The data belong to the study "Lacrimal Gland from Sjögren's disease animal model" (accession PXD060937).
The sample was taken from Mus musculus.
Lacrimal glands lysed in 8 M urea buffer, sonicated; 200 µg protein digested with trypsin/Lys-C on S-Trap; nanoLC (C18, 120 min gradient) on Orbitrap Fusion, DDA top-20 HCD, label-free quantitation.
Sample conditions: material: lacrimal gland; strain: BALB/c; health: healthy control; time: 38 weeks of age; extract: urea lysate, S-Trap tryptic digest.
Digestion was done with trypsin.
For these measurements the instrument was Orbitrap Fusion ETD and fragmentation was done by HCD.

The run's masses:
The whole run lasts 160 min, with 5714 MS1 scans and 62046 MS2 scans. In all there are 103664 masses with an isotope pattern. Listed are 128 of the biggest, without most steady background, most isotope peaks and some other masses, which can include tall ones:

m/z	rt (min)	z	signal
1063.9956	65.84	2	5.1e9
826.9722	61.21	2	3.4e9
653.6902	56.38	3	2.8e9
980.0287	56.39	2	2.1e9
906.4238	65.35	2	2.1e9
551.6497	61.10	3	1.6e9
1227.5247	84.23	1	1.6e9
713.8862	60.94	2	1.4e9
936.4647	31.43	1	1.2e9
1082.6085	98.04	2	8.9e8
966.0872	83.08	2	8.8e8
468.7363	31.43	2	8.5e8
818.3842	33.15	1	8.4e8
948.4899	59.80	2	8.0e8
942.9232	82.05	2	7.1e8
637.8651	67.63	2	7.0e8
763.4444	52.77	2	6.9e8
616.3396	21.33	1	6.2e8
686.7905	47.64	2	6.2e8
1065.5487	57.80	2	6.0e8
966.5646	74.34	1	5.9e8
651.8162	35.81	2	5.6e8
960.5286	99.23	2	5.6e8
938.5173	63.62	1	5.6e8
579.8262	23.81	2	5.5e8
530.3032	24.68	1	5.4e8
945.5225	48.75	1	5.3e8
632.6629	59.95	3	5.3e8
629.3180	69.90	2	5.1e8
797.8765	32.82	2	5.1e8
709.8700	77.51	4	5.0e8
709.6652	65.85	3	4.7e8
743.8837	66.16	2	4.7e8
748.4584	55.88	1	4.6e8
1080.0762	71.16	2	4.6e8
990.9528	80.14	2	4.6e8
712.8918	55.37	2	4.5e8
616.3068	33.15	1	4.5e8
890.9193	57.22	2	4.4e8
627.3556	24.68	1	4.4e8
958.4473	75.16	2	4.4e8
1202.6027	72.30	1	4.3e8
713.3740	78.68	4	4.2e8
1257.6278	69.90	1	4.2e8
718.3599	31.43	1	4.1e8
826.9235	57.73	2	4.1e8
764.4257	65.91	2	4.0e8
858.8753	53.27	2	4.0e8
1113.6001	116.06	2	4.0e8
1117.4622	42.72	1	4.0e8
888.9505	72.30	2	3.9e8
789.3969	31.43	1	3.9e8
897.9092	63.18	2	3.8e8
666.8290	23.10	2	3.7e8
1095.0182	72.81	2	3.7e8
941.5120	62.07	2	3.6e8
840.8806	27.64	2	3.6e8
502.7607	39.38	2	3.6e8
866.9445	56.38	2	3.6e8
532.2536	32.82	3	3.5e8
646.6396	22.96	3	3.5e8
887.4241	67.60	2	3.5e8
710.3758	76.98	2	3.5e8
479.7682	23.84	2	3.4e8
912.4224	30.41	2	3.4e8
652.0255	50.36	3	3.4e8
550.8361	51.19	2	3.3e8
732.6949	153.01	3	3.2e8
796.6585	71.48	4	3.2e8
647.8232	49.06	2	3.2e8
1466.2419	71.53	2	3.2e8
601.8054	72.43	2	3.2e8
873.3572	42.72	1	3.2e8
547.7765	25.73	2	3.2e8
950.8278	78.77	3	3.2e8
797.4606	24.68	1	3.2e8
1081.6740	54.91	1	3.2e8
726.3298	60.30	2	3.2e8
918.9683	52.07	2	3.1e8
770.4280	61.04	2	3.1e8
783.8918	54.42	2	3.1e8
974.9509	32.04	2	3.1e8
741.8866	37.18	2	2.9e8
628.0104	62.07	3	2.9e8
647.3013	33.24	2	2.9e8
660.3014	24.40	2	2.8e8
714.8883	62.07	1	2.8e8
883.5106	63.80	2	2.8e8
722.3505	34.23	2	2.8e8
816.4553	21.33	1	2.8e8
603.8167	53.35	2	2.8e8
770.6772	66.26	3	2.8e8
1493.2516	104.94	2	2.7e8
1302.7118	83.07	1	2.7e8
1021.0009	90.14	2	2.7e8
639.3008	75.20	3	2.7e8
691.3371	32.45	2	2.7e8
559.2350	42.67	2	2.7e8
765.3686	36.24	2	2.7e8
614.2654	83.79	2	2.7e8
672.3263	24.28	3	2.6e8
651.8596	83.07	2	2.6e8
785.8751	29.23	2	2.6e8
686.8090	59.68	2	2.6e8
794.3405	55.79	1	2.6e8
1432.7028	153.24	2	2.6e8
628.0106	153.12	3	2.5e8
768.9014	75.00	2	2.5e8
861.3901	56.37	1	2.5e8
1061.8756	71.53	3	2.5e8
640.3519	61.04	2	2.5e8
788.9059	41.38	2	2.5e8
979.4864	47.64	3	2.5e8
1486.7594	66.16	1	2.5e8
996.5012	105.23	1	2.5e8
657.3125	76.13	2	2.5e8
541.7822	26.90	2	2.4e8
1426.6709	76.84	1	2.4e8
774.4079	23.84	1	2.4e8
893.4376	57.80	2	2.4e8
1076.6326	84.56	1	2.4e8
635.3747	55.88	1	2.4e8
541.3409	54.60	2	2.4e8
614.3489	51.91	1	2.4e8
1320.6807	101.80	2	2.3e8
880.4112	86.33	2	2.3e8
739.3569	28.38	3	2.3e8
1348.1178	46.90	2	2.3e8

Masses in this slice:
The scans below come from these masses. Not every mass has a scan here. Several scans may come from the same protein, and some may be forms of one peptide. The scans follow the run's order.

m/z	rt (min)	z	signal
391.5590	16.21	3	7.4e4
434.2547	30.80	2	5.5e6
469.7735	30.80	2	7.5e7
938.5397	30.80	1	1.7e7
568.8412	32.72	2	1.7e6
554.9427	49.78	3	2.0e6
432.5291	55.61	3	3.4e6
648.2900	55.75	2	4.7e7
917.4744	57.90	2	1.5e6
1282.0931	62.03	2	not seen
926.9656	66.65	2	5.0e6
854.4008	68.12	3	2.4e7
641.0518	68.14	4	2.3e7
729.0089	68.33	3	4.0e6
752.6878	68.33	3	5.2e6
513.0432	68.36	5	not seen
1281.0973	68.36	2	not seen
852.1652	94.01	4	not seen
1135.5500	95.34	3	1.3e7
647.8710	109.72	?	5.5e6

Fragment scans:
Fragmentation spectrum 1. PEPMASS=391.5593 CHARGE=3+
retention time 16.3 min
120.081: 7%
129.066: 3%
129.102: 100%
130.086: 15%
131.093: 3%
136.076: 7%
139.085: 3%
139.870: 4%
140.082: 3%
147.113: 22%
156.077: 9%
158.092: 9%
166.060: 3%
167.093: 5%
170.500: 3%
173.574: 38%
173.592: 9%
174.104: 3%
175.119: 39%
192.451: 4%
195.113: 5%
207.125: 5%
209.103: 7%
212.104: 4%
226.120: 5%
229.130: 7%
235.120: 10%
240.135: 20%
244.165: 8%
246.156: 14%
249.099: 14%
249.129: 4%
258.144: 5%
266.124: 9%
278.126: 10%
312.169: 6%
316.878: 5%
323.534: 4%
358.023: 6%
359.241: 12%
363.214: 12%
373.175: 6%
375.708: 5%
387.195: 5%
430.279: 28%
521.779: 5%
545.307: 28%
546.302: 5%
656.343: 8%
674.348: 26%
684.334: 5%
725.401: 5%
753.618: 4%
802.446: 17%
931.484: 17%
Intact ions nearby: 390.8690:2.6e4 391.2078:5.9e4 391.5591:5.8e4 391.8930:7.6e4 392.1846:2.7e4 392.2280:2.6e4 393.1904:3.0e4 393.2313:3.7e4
Annotation: 175.119 y1, 246.156 y2, 359.241 y3, 430.279 y4, 545.307 y5, 674.348 y6, 802.446 y7, 931.484 y8, 158.092 y1-NH3, 229.130 y2-NH3, 656.343 y6-H2O, 521.779 y9-NH3++, 373.175 int. KED
Peptide call: LKEKEDALAR
Posterior probability: 0.99
Runners-up: nothing close

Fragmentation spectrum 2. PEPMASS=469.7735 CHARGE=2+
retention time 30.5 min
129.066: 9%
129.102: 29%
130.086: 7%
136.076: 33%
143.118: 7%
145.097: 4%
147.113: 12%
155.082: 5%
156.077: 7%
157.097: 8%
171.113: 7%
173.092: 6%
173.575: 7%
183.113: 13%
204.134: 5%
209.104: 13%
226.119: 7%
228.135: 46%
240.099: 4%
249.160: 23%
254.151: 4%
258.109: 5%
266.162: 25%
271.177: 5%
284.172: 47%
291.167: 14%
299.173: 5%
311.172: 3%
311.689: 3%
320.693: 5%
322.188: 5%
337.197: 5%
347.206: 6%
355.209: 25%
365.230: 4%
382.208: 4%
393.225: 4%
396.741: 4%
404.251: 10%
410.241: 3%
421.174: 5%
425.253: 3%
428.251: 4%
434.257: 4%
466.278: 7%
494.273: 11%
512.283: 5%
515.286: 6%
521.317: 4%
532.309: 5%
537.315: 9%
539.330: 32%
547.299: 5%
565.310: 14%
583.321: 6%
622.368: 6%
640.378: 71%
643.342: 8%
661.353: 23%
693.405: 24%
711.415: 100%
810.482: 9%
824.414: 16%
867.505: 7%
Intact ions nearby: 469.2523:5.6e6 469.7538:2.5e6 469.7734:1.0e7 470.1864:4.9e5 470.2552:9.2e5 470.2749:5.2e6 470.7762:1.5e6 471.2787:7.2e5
Annotation: 147.113 y1, 284.172 y2, 355.209 y3, 539.330 y5, 640.378 y6, 320.693 y6++, 711.415 y7, 810.482 y8, 867.505 y9, 434.257 y9++, 129.066 b2, 228.135 b3, 299.173 b4, 129.102 y1-H2O, 130.086 y1-NH3, 266.162 y2-H2O, 337.197 y3-H2O, 622.368 y6-H2O, 311.689 y6-H2O++, 693.405 y7-H2O, 347.206 y7-H2O++, 396.741 y8-H2O++, 425.253 y9-H2O++, 382.208 b5-H2O, 271.177 a4, 143.118 int. VA-CO, 145.097 int. AT-CO, 155.082 int. AT-H2O, 157.097 int. GV, 171.113 int. VA, 173.092 int. AT, 209.104 int. AH, 322.188 int. LAH, 393.225 int. ALAH
Peptide call: AGVATALAHK
Posterior probability: 0.99
Runners-up: nothing close

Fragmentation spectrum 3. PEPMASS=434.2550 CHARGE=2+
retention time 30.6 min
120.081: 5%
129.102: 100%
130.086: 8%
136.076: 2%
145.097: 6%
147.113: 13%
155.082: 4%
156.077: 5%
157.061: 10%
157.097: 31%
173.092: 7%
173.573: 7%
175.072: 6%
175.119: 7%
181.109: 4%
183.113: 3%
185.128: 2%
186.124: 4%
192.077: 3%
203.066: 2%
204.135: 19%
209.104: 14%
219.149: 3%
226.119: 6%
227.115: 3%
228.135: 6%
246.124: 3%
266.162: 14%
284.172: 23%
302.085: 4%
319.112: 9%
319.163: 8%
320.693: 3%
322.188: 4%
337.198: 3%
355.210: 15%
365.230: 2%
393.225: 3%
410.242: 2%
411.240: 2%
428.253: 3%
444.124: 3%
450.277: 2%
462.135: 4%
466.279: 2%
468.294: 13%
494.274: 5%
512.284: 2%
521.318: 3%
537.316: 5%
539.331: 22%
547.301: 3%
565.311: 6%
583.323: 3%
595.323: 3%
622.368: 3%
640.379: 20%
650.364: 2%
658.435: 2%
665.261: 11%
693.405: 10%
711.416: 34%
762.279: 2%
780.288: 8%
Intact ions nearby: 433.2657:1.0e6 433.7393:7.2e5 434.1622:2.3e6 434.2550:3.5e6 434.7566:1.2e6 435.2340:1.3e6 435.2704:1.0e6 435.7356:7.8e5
Relative to scan 2, this peptide measures about 71.04 Da lighter. The two peak together, so the shorter may have broken off the longer in the ion source. Shared peaks include scan 2's y1, y2, y3, y5, y6, y6++ and y7. Moved by the same mass: scan 2's b3 to 157.097 (b2 here), b4 to 228.135 (b3 here).
Annotation: 147.113 y1, 284.172 y2, 355.210 y3, 468.294 y4, 539.331 y5, 640.379 y6, 320.693 y6++, 711.416 y7, 157.097 b2, 228.135 b3, 130.086 y1-NH3, 266.162 y2-H2O, 337.198 y3-H2O, 622.368 y6-H2O, 693.405 y7-H2O, 129.102 a2, 145.097 int. AT-CO, 155.082 int. AT-H2O, 173.092 int. AT, 181.109 int. AH-CO, 185.128 int. AL, 209.104 int. AH, 322.188 int. LAH, 393.225 int. ALAH
Peptide call: GVATALAHK
Posterior probability: 0.99
Runners-up: nothing close

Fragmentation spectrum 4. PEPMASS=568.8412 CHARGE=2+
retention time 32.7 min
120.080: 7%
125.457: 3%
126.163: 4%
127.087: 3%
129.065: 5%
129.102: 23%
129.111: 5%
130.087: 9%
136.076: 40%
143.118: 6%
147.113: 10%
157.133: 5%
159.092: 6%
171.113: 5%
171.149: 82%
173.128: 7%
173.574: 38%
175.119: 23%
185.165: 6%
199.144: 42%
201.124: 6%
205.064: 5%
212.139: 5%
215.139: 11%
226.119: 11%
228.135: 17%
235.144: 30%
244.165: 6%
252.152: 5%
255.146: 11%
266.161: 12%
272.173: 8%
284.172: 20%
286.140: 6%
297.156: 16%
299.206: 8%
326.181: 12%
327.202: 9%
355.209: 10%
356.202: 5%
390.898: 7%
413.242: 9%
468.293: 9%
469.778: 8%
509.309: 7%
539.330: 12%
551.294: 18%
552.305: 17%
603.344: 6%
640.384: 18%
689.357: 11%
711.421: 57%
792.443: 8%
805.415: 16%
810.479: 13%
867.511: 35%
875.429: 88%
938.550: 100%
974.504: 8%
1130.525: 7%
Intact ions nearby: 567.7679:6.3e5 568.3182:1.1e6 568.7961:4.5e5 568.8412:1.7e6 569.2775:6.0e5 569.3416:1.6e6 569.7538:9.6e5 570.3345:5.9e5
Against scan 2, the neutral mass is about 198.14 Da heavier. The peaks in common include that scan's y1, y2, y3, y5, y6, y7, y8 and y9. Moved by the same mass: that scan's b2 to 327.202 (b4 here).
Annotation: 147.113 y1, 284.172 y2, 355.209 y3, 468.293 y4, 539.330 y5, 640.384 y6, 711.421 y7, 810.479 y8, 867.511 y9, 938.550 y10, 469.778 y10++, 199.144 b2, 327.202 b4, 129.102 y1-H2O, 130.087 y1-NH3, 266.161 y2-H2O, 171.149 a2, 299.206 a4, 129.065 int. AG, 143.118 int. VA-CO, 171.113 int. VA, 228.135 int. VAG
Peptide call: VVAGVATALAHK
Posterior probability: 0.99
Runners-up: nothing close

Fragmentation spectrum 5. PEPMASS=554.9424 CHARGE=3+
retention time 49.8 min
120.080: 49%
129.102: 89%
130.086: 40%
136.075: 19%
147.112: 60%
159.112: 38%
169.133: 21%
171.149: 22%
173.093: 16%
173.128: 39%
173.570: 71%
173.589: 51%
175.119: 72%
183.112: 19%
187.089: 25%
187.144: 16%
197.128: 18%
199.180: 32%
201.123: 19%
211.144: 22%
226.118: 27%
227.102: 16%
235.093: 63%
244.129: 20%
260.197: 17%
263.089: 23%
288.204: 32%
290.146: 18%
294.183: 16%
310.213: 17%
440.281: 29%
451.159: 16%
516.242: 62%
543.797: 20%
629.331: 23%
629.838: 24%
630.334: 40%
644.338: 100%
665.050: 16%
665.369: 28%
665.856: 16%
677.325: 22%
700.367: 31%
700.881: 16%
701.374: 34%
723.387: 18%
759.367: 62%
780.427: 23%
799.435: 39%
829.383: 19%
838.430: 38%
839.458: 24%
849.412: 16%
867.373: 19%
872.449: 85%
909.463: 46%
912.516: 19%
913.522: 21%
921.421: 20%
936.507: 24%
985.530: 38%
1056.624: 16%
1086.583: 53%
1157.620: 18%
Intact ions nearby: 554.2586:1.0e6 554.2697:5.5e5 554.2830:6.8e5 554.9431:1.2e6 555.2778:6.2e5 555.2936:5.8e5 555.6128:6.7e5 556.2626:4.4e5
Annotation: 175.119 y1, 290.146 y2, 516.242 y4, 644.338 y5, 759.367 y6, 872.449 y7, 985.530 y8, 1086.583 y9, 543.797 y9++, 1157.620 y10, 629.838 y11++, 700.881 y13++, 263.089 b2, 235.093 a2, 226.118 int. AAT-H2O, 244.129 int. AAT
Peptide call: LC(+45.99)AATATILDKPEDR
Posterior probability: 0.99
Runners-up: nothing close

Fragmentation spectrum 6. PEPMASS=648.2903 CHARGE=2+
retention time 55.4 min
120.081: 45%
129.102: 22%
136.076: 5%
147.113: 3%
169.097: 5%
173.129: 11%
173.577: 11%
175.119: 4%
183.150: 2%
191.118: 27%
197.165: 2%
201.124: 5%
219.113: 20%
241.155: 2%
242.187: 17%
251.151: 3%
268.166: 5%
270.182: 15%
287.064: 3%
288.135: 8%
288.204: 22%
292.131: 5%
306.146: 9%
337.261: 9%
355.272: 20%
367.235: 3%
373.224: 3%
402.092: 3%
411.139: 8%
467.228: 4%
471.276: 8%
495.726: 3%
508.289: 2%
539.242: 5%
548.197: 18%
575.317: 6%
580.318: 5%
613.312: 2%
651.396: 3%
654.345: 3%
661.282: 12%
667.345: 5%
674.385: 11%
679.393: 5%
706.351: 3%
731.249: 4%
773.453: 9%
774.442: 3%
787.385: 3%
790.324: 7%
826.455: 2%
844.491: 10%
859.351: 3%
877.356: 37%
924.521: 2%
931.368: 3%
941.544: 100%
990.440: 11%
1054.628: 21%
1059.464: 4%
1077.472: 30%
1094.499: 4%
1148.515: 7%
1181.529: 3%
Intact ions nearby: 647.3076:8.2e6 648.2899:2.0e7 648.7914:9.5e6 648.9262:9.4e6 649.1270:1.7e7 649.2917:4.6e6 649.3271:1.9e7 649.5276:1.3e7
Annotation: 147.113 y1, 411.139 y3, 548.197 y4, 661.282 y5, 790.324 y6, 877.356 y7, 990.440 y8, 495.726 y8++, 1077.472 y9, 539.242 y9++, 1148.515 y10, 219.113 b2, 306.146 b3, 129.102 y1-H2O, 859.351 y7-H2O, 1059.464 y9-H2O, 288.135 b3-H2O, 191.118 a2, 402.092 int. HC(+45.99)D, 467.228 int. SELH, 120.081 immonium F
Peptide call: FASLSELHC(+45.99)DK
Posterior probability: 0.99
Runners-up: nothing close

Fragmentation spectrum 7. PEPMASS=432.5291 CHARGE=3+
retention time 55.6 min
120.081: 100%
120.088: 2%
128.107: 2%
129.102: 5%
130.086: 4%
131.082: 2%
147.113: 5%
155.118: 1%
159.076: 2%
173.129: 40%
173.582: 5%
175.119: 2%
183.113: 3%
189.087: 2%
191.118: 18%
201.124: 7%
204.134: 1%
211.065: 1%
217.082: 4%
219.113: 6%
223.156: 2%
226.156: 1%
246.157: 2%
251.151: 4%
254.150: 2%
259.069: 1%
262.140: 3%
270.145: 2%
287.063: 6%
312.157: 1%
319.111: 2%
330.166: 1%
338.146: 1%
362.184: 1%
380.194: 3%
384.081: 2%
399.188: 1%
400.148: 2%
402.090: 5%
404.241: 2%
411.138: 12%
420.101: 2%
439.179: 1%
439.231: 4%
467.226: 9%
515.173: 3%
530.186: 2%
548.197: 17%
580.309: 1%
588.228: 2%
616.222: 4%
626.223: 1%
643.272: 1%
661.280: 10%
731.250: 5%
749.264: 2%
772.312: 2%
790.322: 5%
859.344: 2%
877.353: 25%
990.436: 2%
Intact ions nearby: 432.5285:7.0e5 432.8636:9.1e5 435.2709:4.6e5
Same neutral mass as scan 6, at another charge and at about the same time. The peaks in common include scan 6's b2, y1, y3, y4, y5, y6, y7 and y8.
Annotation: 147.113 y1, 262.140 y2, 411.138 y3, 548.197 y4, 661.280 y5, 790.322 y6, 877.353 y7, 439.179 y7++, 990.436 y8, 219.113 b2, 129.102 y1-H2O, 130.086 y1-NH3, 530.186 y4-H2O, 643.272 y5-H2O, 772.312 y6-H2O, 859.344 y7-H2O, 191.118 a2, 131.082 int. AS-CO, 159.076 int. AS, 173.129 int. SL-CO, 183.113 int. SL-H2O, 189.087 int. SE-CO, 201.124 int. SL, 217.082 int. SE, 223.156 int. LH-CO, 251.151 int. LH, 259.069 int. HC(+45.99)-CO, 287.063 int. HC(+45.99), 312.157 int. LSE-H2O, 330.166 int. LSE, 362.184 int. ELH-H2O, 380.194 int. ELH, 400.148 int. LHC(+45.99), 402.090 int. HC(+45.99)D, 467.226 int. SELH, 515.173 int. LHC(+45.99)D, 120.081 immonium F
Peptide call: FASLSELHC(+45.99)DK
Posterior probability: 0.99
Runners-up: nothing close

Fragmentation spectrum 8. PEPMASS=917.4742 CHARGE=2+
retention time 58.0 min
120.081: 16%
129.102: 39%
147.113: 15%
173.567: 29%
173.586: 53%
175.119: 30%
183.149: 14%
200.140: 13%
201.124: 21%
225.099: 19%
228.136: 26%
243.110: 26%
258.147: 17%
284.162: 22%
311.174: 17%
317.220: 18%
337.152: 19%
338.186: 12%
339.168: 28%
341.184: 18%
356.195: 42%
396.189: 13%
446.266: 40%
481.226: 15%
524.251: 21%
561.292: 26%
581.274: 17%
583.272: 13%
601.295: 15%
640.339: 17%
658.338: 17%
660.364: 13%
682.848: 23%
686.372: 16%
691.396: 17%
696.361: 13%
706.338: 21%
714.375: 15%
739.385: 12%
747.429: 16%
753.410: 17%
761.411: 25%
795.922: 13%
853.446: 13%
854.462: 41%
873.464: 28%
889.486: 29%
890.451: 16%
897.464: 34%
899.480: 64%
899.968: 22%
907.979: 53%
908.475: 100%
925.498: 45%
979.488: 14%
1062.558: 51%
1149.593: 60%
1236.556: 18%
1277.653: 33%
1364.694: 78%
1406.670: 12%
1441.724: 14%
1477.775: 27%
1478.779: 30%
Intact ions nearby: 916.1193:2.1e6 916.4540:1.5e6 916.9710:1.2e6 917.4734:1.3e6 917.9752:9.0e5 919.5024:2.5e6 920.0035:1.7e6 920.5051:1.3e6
Annotation: nothing assigned
Peptide call: no reliable match

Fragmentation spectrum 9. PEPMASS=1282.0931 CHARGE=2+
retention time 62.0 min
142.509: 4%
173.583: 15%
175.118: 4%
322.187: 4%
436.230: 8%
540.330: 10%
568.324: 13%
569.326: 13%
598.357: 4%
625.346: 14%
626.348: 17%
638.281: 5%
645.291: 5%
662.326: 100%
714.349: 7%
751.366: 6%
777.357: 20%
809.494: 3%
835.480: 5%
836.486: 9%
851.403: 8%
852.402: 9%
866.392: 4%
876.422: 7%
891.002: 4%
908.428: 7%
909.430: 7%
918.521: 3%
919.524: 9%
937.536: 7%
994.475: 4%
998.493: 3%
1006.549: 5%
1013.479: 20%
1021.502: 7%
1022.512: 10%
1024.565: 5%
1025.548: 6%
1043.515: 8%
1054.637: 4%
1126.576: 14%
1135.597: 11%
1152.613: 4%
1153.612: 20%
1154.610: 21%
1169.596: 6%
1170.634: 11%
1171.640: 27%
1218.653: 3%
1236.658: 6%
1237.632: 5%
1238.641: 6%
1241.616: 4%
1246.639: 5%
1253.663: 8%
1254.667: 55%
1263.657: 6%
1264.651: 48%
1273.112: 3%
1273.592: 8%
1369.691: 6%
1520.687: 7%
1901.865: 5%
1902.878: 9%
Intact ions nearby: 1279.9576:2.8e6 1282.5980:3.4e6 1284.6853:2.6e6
Annotation: 175.118 y1, 322.187 y2, 436.230 y3, 662.326 y5, 777.357 y6, 876.422 y7, 1013.479 y8, 1126.576 y9, 1254.667 y10, 1369.691 y11, 1520.687 y12, 1043.515 b10, 1901.865 b17, 645.291 y5-NH3, 1236.658 y10-H2O, 1237.632 y10-NH3, 1273.112 p-H2O++, 1273.592 p-NH3++, 1238.641 y10-NH3 isotope, 1902.878 b17 isotope
Peptide call: GTFASLSELHC(+47.98)DKLHVDPENFR
Posterior probability: 0.90
Runners-up: nothing close

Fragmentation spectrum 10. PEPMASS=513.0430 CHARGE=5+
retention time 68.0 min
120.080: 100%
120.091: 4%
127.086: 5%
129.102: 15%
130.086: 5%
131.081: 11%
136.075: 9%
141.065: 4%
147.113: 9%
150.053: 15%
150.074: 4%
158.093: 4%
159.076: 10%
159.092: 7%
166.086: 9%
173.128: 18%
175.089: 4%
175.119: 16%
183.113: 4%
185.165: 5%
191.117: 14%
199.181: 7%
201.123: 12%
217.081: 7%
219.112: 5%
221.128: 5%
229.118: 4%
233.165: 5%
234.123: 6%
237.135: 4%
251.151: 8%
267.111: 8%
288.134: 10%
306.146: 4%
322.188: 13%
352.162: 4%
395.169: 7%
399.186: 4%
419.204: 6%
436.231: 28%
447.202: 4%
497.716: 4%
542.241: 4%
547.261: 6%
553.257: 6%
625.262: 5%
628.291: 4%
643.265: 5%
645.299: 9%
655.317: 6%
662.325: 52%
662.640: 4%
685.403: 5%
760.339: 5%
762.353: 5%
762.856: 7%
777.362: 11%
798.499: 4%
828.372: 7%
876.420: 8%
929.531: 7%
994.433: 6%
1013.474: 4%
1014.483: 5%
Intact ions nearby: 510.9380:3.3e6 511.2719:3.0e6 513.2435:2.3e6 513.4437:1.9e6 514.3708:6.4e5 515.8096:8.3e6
Compared with scan 9, the neutral mass is about 1.99 Da lighter. Recurring here: that scan's y1, y2, y3, y5, y7 and y8.
Annotation: 175.119 y1, 322.188 y2, 436.231 y3, 662.325 y5, 876.420 y7, 1013.474 y8, 828.372 y13++, 159.076 b2, 306.146 b3, 158.093 y1-NH3, 419.204 y3-NH3, 547.261 y4-H2O, 645.299 y5-NH3, 141.065 b2-H2O, 288.134 b3-H2O, 131.081 a2, 173.128 int. SL-CO, 183.113 int. SL-H2O, 191.117 int. FA-CO, 201.123 int. SL, 217.081 int. SE, 219.112 int. FA, 237.135 int. HV, 251.151 int. LH, 352.162 int. HVD, 120.080 immonium F, 1014.483 y8 isotope
Peptide call: GTFASLSELHC(+45.99)DKLHVDPENFR
Posterior probability: 0.90
Runners-up: nothing close

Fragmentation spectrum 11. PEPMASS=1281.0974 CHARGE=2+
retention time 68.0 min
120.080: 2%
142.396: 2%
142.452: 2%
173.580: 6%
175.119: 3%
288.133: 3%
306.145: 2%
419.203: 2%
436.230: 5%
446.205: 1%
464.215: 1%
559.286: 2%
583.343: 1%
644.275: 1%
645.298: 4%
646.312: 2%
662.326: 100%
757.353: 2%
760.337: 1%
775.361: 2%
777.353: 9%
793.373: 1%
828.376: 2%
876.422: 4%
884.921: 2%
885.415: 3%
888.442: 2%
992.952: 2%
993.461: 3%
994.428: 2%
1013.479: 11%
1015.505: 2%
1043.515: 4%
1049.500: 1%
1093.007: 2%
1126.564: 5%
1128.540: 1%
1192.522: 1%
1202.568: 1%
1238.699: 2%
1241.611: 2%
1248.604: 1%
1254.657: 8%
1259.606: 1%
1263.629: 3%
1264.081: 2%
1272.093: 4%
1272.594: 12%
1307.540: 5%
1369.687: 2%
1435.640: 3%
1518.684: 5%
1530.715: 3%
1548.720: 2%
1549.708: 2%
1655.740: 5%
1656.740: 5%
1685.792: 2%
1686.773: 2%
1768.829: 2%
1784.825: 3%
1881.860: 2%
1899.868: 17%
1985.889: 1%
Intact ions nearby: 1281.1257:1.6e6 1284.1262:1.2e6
The same neutral mass as scan 10, in a different charge state and at about the same time. Shared peaks include that scan's b3, y1, y3, y5, y7, y8 and y13++.
Annotation: 175.119 y1, 436.230 y3, 662.326 y5, 777.353 y6, 876.422 y7, 1013.479 y8, 1126.564 y9, 1254.657 y10, 1369.687 y11, 1518.684 y12, 1655.740 y13, 828.376 y13++, 1768.829 y14, 884.921 y14++, 992.952 y16++, 1049.500 y17++, 1093.007 y18++, 1128.540 y19++, 306.145 b3, 464.215 b5, 793.373 b8, 1043.515 b10, 1192.522 b11, 1307.540 b12, 1435.640 b13, 1548.720 b14, 1685.792 b15, 1899.868 b17, 419.203 y3-NH3, 645.298 y5-NH3, 288.133 b3-H2O, 446.205 b5-H2O, 559.286 b6-H2O, 775.361 b8-H2O, 888.442 b9-H2O, 1530.715 b14-H2O, 1881.860 b17-H2O, 1272.093 p-H2O++, 1272.594 p-NH3++, 120.080 immonium F, 885.415 y14++ isotope, 993.461 y16++ isotope, 1656.740 y13 isotope
Peptide call: GTFASLSELHC(+45.99)DKLHVDPENFR
Posterior probability: 0.99
Runners-up: nothing close

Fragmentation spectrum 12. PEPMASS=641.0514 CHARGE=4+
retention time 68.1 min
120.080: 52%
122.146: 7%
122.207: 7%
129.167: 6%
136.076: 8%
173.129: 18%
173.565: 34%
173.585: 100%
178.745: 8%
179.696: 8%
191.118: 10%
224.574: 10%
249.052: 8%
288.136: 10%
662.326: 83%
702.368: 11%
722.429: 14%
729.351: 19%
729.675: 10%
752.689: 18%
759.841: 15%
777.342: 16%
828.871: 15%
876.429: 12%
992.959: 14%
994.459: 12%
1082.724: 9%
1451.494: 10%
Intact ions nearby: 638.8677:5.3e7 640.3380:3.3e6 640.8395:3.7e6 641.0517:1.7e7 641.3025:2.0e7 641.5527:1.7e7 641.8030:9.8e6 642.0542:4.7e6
Same neutral mass as scan 11, at another charge and at about the same time. The peaks in common include scan 11's y5, y6, y7 and y16++.
Annotation: 662.326 y5, 777.342 y6, 876.429 y7, 759.841 y12++, 992.959 y16++, 752.689 y19+++, 288.136 b3-H2O, 120.080 immonium F
Peptide call: GTFASLSELHC(+45.99)DKLHVDPENFR
Posterior probability: 0.90
Runners-up: nothing close

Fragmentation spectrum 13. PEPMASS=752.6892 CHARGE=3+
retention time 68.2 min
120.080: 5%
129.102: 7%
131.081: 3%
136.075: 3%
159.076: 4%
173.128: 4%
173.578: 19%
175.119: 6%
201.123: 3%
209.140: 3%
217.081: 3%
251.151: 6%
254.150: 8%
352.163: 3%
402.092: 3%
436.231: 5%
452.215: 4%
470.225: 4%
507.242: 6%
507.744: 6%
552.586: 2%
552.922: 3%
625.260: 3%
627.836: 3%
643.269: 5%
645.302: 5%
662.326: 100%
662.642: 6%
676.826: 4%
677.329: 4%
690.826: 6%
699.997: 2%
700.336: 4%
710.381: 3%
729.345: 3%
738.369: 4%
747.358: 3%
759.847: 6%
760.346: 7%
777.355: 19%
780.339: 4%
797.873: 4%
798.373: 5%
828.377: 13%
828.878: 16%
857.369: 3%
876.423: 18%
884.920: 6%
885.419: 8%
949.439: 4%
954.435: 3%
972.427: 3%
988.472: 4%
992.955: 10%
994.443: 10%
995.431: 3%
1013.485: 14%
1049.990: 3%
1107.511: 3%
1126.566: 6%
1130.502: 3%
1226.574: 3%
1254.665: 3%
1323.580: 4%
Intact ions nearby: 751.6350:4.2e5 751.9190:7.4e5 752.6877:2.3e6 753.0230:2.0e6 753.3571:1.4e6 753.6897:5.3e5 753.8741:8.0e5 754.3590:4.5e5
Against scan 12, the neutral mass is about 305.13 Da lighter. The peaks in common include scan 12's y5, y6, y7, y12++ and y16++.
Annotation: 175.119 y1, 436.231 y3, 662.326 y5, 777.355 y6, 876.423 y7, 1013.485 y8, 507.242 y8++, 1126.566 y9, 1254.665 y10, 627.836 y10++, 759.847 y12++, 828.377 y13++, 884.920 y14++, 949.439 y15++, 992.955 y16++, 699.997 y17+++, 159.076 b2, 1130.502 b10, 690.826 b12++, 797.873 b14++, 645.302 y5-NH3, 254.150 b3-H2O, 470.225 b5-H2O, 131.081 a2, 173.128 int. SL-CO, 201.123 int. SL, 217.081 int. SE, 251.151 int. LH, 352.163 int. HVD, 402.092 int. HC(+45.99)D, 120.080 immonium F, 507.744 y8++ isotope, 700.336 y17+++ isotope, 760.346 y12++ isotope, 798.373 b14++ isotope, 828.878 y13++ isotope, 885.419 y14++ isotope
Peptide call: ASLSELHC(+45.99)DKLHVDPENFR
Posterior probability: 0.99
Runners-up: nothing close

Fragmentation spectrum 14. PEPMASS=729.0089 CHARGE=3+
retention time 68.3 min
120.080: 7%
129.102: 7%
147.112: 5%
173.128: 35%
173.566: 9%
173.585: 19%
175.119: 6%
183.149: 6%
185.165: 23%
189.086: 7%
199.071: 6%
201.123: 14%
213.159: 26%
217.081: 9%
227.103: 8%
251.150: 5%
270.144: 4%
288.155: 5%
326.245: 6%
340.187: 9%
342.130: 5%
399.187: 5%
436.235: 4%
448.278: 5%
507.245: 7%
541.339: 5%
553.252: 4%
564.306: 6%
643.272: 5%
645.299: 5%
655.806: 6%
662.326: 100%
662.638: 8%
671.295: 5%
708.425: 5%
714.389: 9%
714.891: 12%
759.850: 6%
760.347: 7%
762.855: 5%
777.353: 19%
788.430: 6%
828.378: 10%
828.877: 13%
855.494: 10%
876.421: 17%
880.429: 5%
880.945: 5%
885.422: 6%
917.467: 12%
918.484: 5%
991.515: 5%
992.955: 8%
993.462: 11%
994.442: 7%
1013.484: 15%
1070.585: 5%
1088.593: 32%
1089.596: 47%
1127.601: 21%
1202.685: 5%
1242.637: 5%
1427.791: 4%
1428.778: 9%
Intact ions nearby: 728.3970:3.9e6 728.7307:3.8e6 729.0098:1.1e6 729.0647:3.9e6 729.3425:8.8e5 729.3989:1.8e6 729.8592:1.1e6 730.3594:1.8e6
Against scan 13, this peptide measures about 71.04 Da lighter. The two peak together, so the shorter may have broken off the longer in the ion source. Recurring here: scan 13's y5, y6, y7, y8, y8++, y12++, y13++ and y16++.
Annotation: 175.119 y1, 436.235 y3, 662.326 y5, 777.353 y6, 876.421 y7, 1013.484 y8, 507.245 y8++, 759.850 y12++, 828.378 y13++, 992.955 y16++, 201.123 b2, 288.155 b3, 645.299 y5-NH3, 270.144 b3-H2O, 399.187 b4-H2O, 173.128 a2, 342.130 int. DPE, 120.080 immonium F, 760.347 y12++ isotope, 828.877 y13++ isotope, 993.462 y16++ isotope
Peptide call: SLSELHC(+45.99)DKLHVDPENFR
Posterior probability: 0.99
Runners-up: nothing close

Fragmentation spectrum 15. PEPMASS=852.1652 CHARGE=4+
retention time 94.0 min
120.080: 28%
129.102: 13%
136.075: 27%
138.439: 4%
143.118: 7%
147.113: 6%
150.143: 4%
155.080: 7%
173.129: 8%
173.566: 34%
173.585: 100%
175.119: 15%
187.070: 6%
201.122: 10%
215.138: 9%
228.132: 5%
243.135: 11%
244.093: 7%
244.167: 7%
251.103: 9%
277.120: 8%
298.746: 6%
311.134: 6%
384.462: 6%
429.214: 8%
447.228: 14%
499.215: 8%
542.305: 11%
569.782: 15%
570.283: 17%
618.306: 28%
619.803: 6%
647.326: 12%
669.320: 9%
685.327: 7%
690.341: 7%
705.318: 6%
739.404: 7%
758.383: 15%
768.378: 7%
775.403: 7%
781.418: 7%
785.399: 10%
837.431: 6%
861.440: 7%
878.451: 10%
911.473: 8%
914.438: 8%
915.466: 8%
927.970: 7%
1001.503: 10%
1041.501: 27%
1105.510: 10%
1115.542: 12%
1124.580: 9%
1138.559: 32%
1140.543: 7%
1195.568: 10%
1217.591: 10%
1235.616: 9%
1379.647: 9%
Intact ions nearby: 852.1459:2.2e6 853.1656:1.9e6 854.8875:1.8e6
Annotation: 175.119 y1, 758.383 y6, 1041.501 y9, 1138.559 y10, 569.782 y10++, 1235.616 y11, 618.306 y11++, 1379.647 y13, 690.341 y13++, 251.103 b2, 1195.568 b11, 1217.591 y11-H2O, 447.228 int. YVPS, 499.215 int. PSQAD, 120.080 immonium F, 136.075 immonium Y, 570.283 y10++ isotope
Peptide call: SYIEGYVPSQADVAVFEAVSGPPPADLC(+45.99)HALR as its M+1 isotope
Posterior probability: 0.90
Runners-up: nothing close

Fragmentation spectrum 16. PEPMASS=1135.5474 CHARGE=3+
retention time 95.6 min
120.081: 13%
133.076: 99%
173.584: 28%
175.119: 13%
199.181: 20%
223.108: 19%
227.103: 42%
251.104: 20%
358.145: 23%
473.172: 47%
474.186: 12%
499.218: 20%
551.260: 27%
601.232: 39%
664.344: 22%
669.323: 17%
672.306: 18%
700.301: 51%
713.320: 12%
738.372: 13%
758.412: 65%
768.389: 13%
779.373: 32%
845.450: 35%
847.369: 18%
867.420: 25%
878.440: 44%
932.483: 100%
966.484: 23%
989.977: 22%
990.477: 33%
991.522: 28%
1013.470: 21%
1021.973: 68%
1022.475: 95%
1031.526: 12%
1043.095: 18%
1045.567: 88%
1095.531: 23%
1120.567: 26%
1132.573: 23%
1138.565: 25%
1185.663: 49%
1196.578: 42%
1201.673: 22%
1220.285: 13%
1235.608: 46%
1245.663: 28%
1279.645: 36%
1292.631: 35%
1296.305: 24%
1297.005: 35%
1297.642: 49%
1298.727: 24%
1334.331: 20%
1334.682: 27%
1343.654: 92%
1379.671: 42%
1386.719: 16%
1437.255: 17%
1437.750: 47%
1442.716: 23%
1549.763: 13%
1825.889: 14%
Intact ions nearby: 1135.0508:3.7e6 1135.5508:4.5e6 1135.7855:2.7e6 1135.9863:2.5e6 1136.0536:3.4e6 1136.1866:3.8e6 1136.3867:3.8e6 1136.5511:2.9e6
Annotation: 175.119 y1, 1138.565 y10, 1235.608 y11, 1292.631 y12, 1379.671 y13, 1549.763 y15, 1825.889 y17, 251.104 b2, 713.320 b6, 1120.567 y10-H2O, 989.977 y19-NH3++, 1132.573 y22-NH3++, 1196.578 y23-NH3++, 223.108 a2, 120.081 immonium F, 990.477 y19-NH3++ isotope
Peptide call: SYIEGYVPSQADVAVFEAVSGPPPADLC(+45.99)HALR
Posterior probability: 0.90
Runners-up: nothing close

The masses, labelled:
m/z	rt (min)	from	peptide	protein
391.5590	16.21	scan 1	LKEKEDALAR	Dnajc1
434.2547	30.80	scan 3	GVATALAHK	Hbb-b1 (or a close relative)
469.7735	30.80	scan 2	AGVATALAHK	Hbb-b1 (or a close relative)
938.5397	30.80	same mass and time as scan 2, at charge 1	AGVATALAHK	Hbb-b1 (or a close relative)
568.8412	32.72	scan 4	VVAGVATALAHK	Hbb-b1 (or a close relative)
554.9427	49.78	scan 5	LC(+45.99)AATATILDKPEDR	Ddt
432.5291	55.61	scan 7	FASLSELHC(+45.99)DK	Hbb-b1 (or a close relative)
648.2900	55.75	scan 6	FASLSELHC(+45.99)DK	Hbb-b1 (or a close relative)
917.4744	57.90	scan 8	unassigned	-
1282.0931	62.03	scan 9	GTFASLSELHC(+47.98)DKLHVDPENFR	Hbb-b1 (or a close relative)
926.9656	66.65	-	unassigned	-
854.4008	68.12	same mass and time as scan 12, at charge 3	GTFASLSELHC(+45.99)DKLHVDPENFR	Hbb-b1 (or a close relative)
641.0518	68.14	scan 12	GTFASLSELHC(+45.99)DKLHVDPENFR	Hbb-b1 (or a close relative)
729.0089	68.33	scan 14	SLSELHC(+45.99)DKLHVDPENFR	Hbb-b1 (or a close relative)
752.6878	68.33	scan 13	ASLSELHC(+45.99)DKLHVDPENFR	Hbb-b1 (or a close relative)
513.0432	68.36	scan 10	GTFASLSELHC(+45.99)DKLHVDPENFR	Hbb-b1 (or a close relative)
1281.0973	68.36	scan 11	GTFASLSELHC(+45.99)DKLHVDPENFR	Hbb-b1 (or a close relative)
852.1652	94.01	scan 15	SYIEGYVPSQADVAVFEAVSGPPPADLC(+45.99)HALR as its M+1 isotope	Eef1b
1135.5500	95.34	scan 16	SYIEGYVPSQADVAVFEAVSGPPPADLC(+45.99)HALR	Eef1b
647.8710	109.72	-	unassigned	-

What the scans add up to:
- Scans 2, 3, 4, 6, 7, 9, 10, 11, 12, 13 and 14: 7 peptides of Hemoglobin subunit beta-1 (Hbb-b1, P02088). These scans cover residues 84-105 and 134-145 of its 147 residues. Each could also come from a close relative.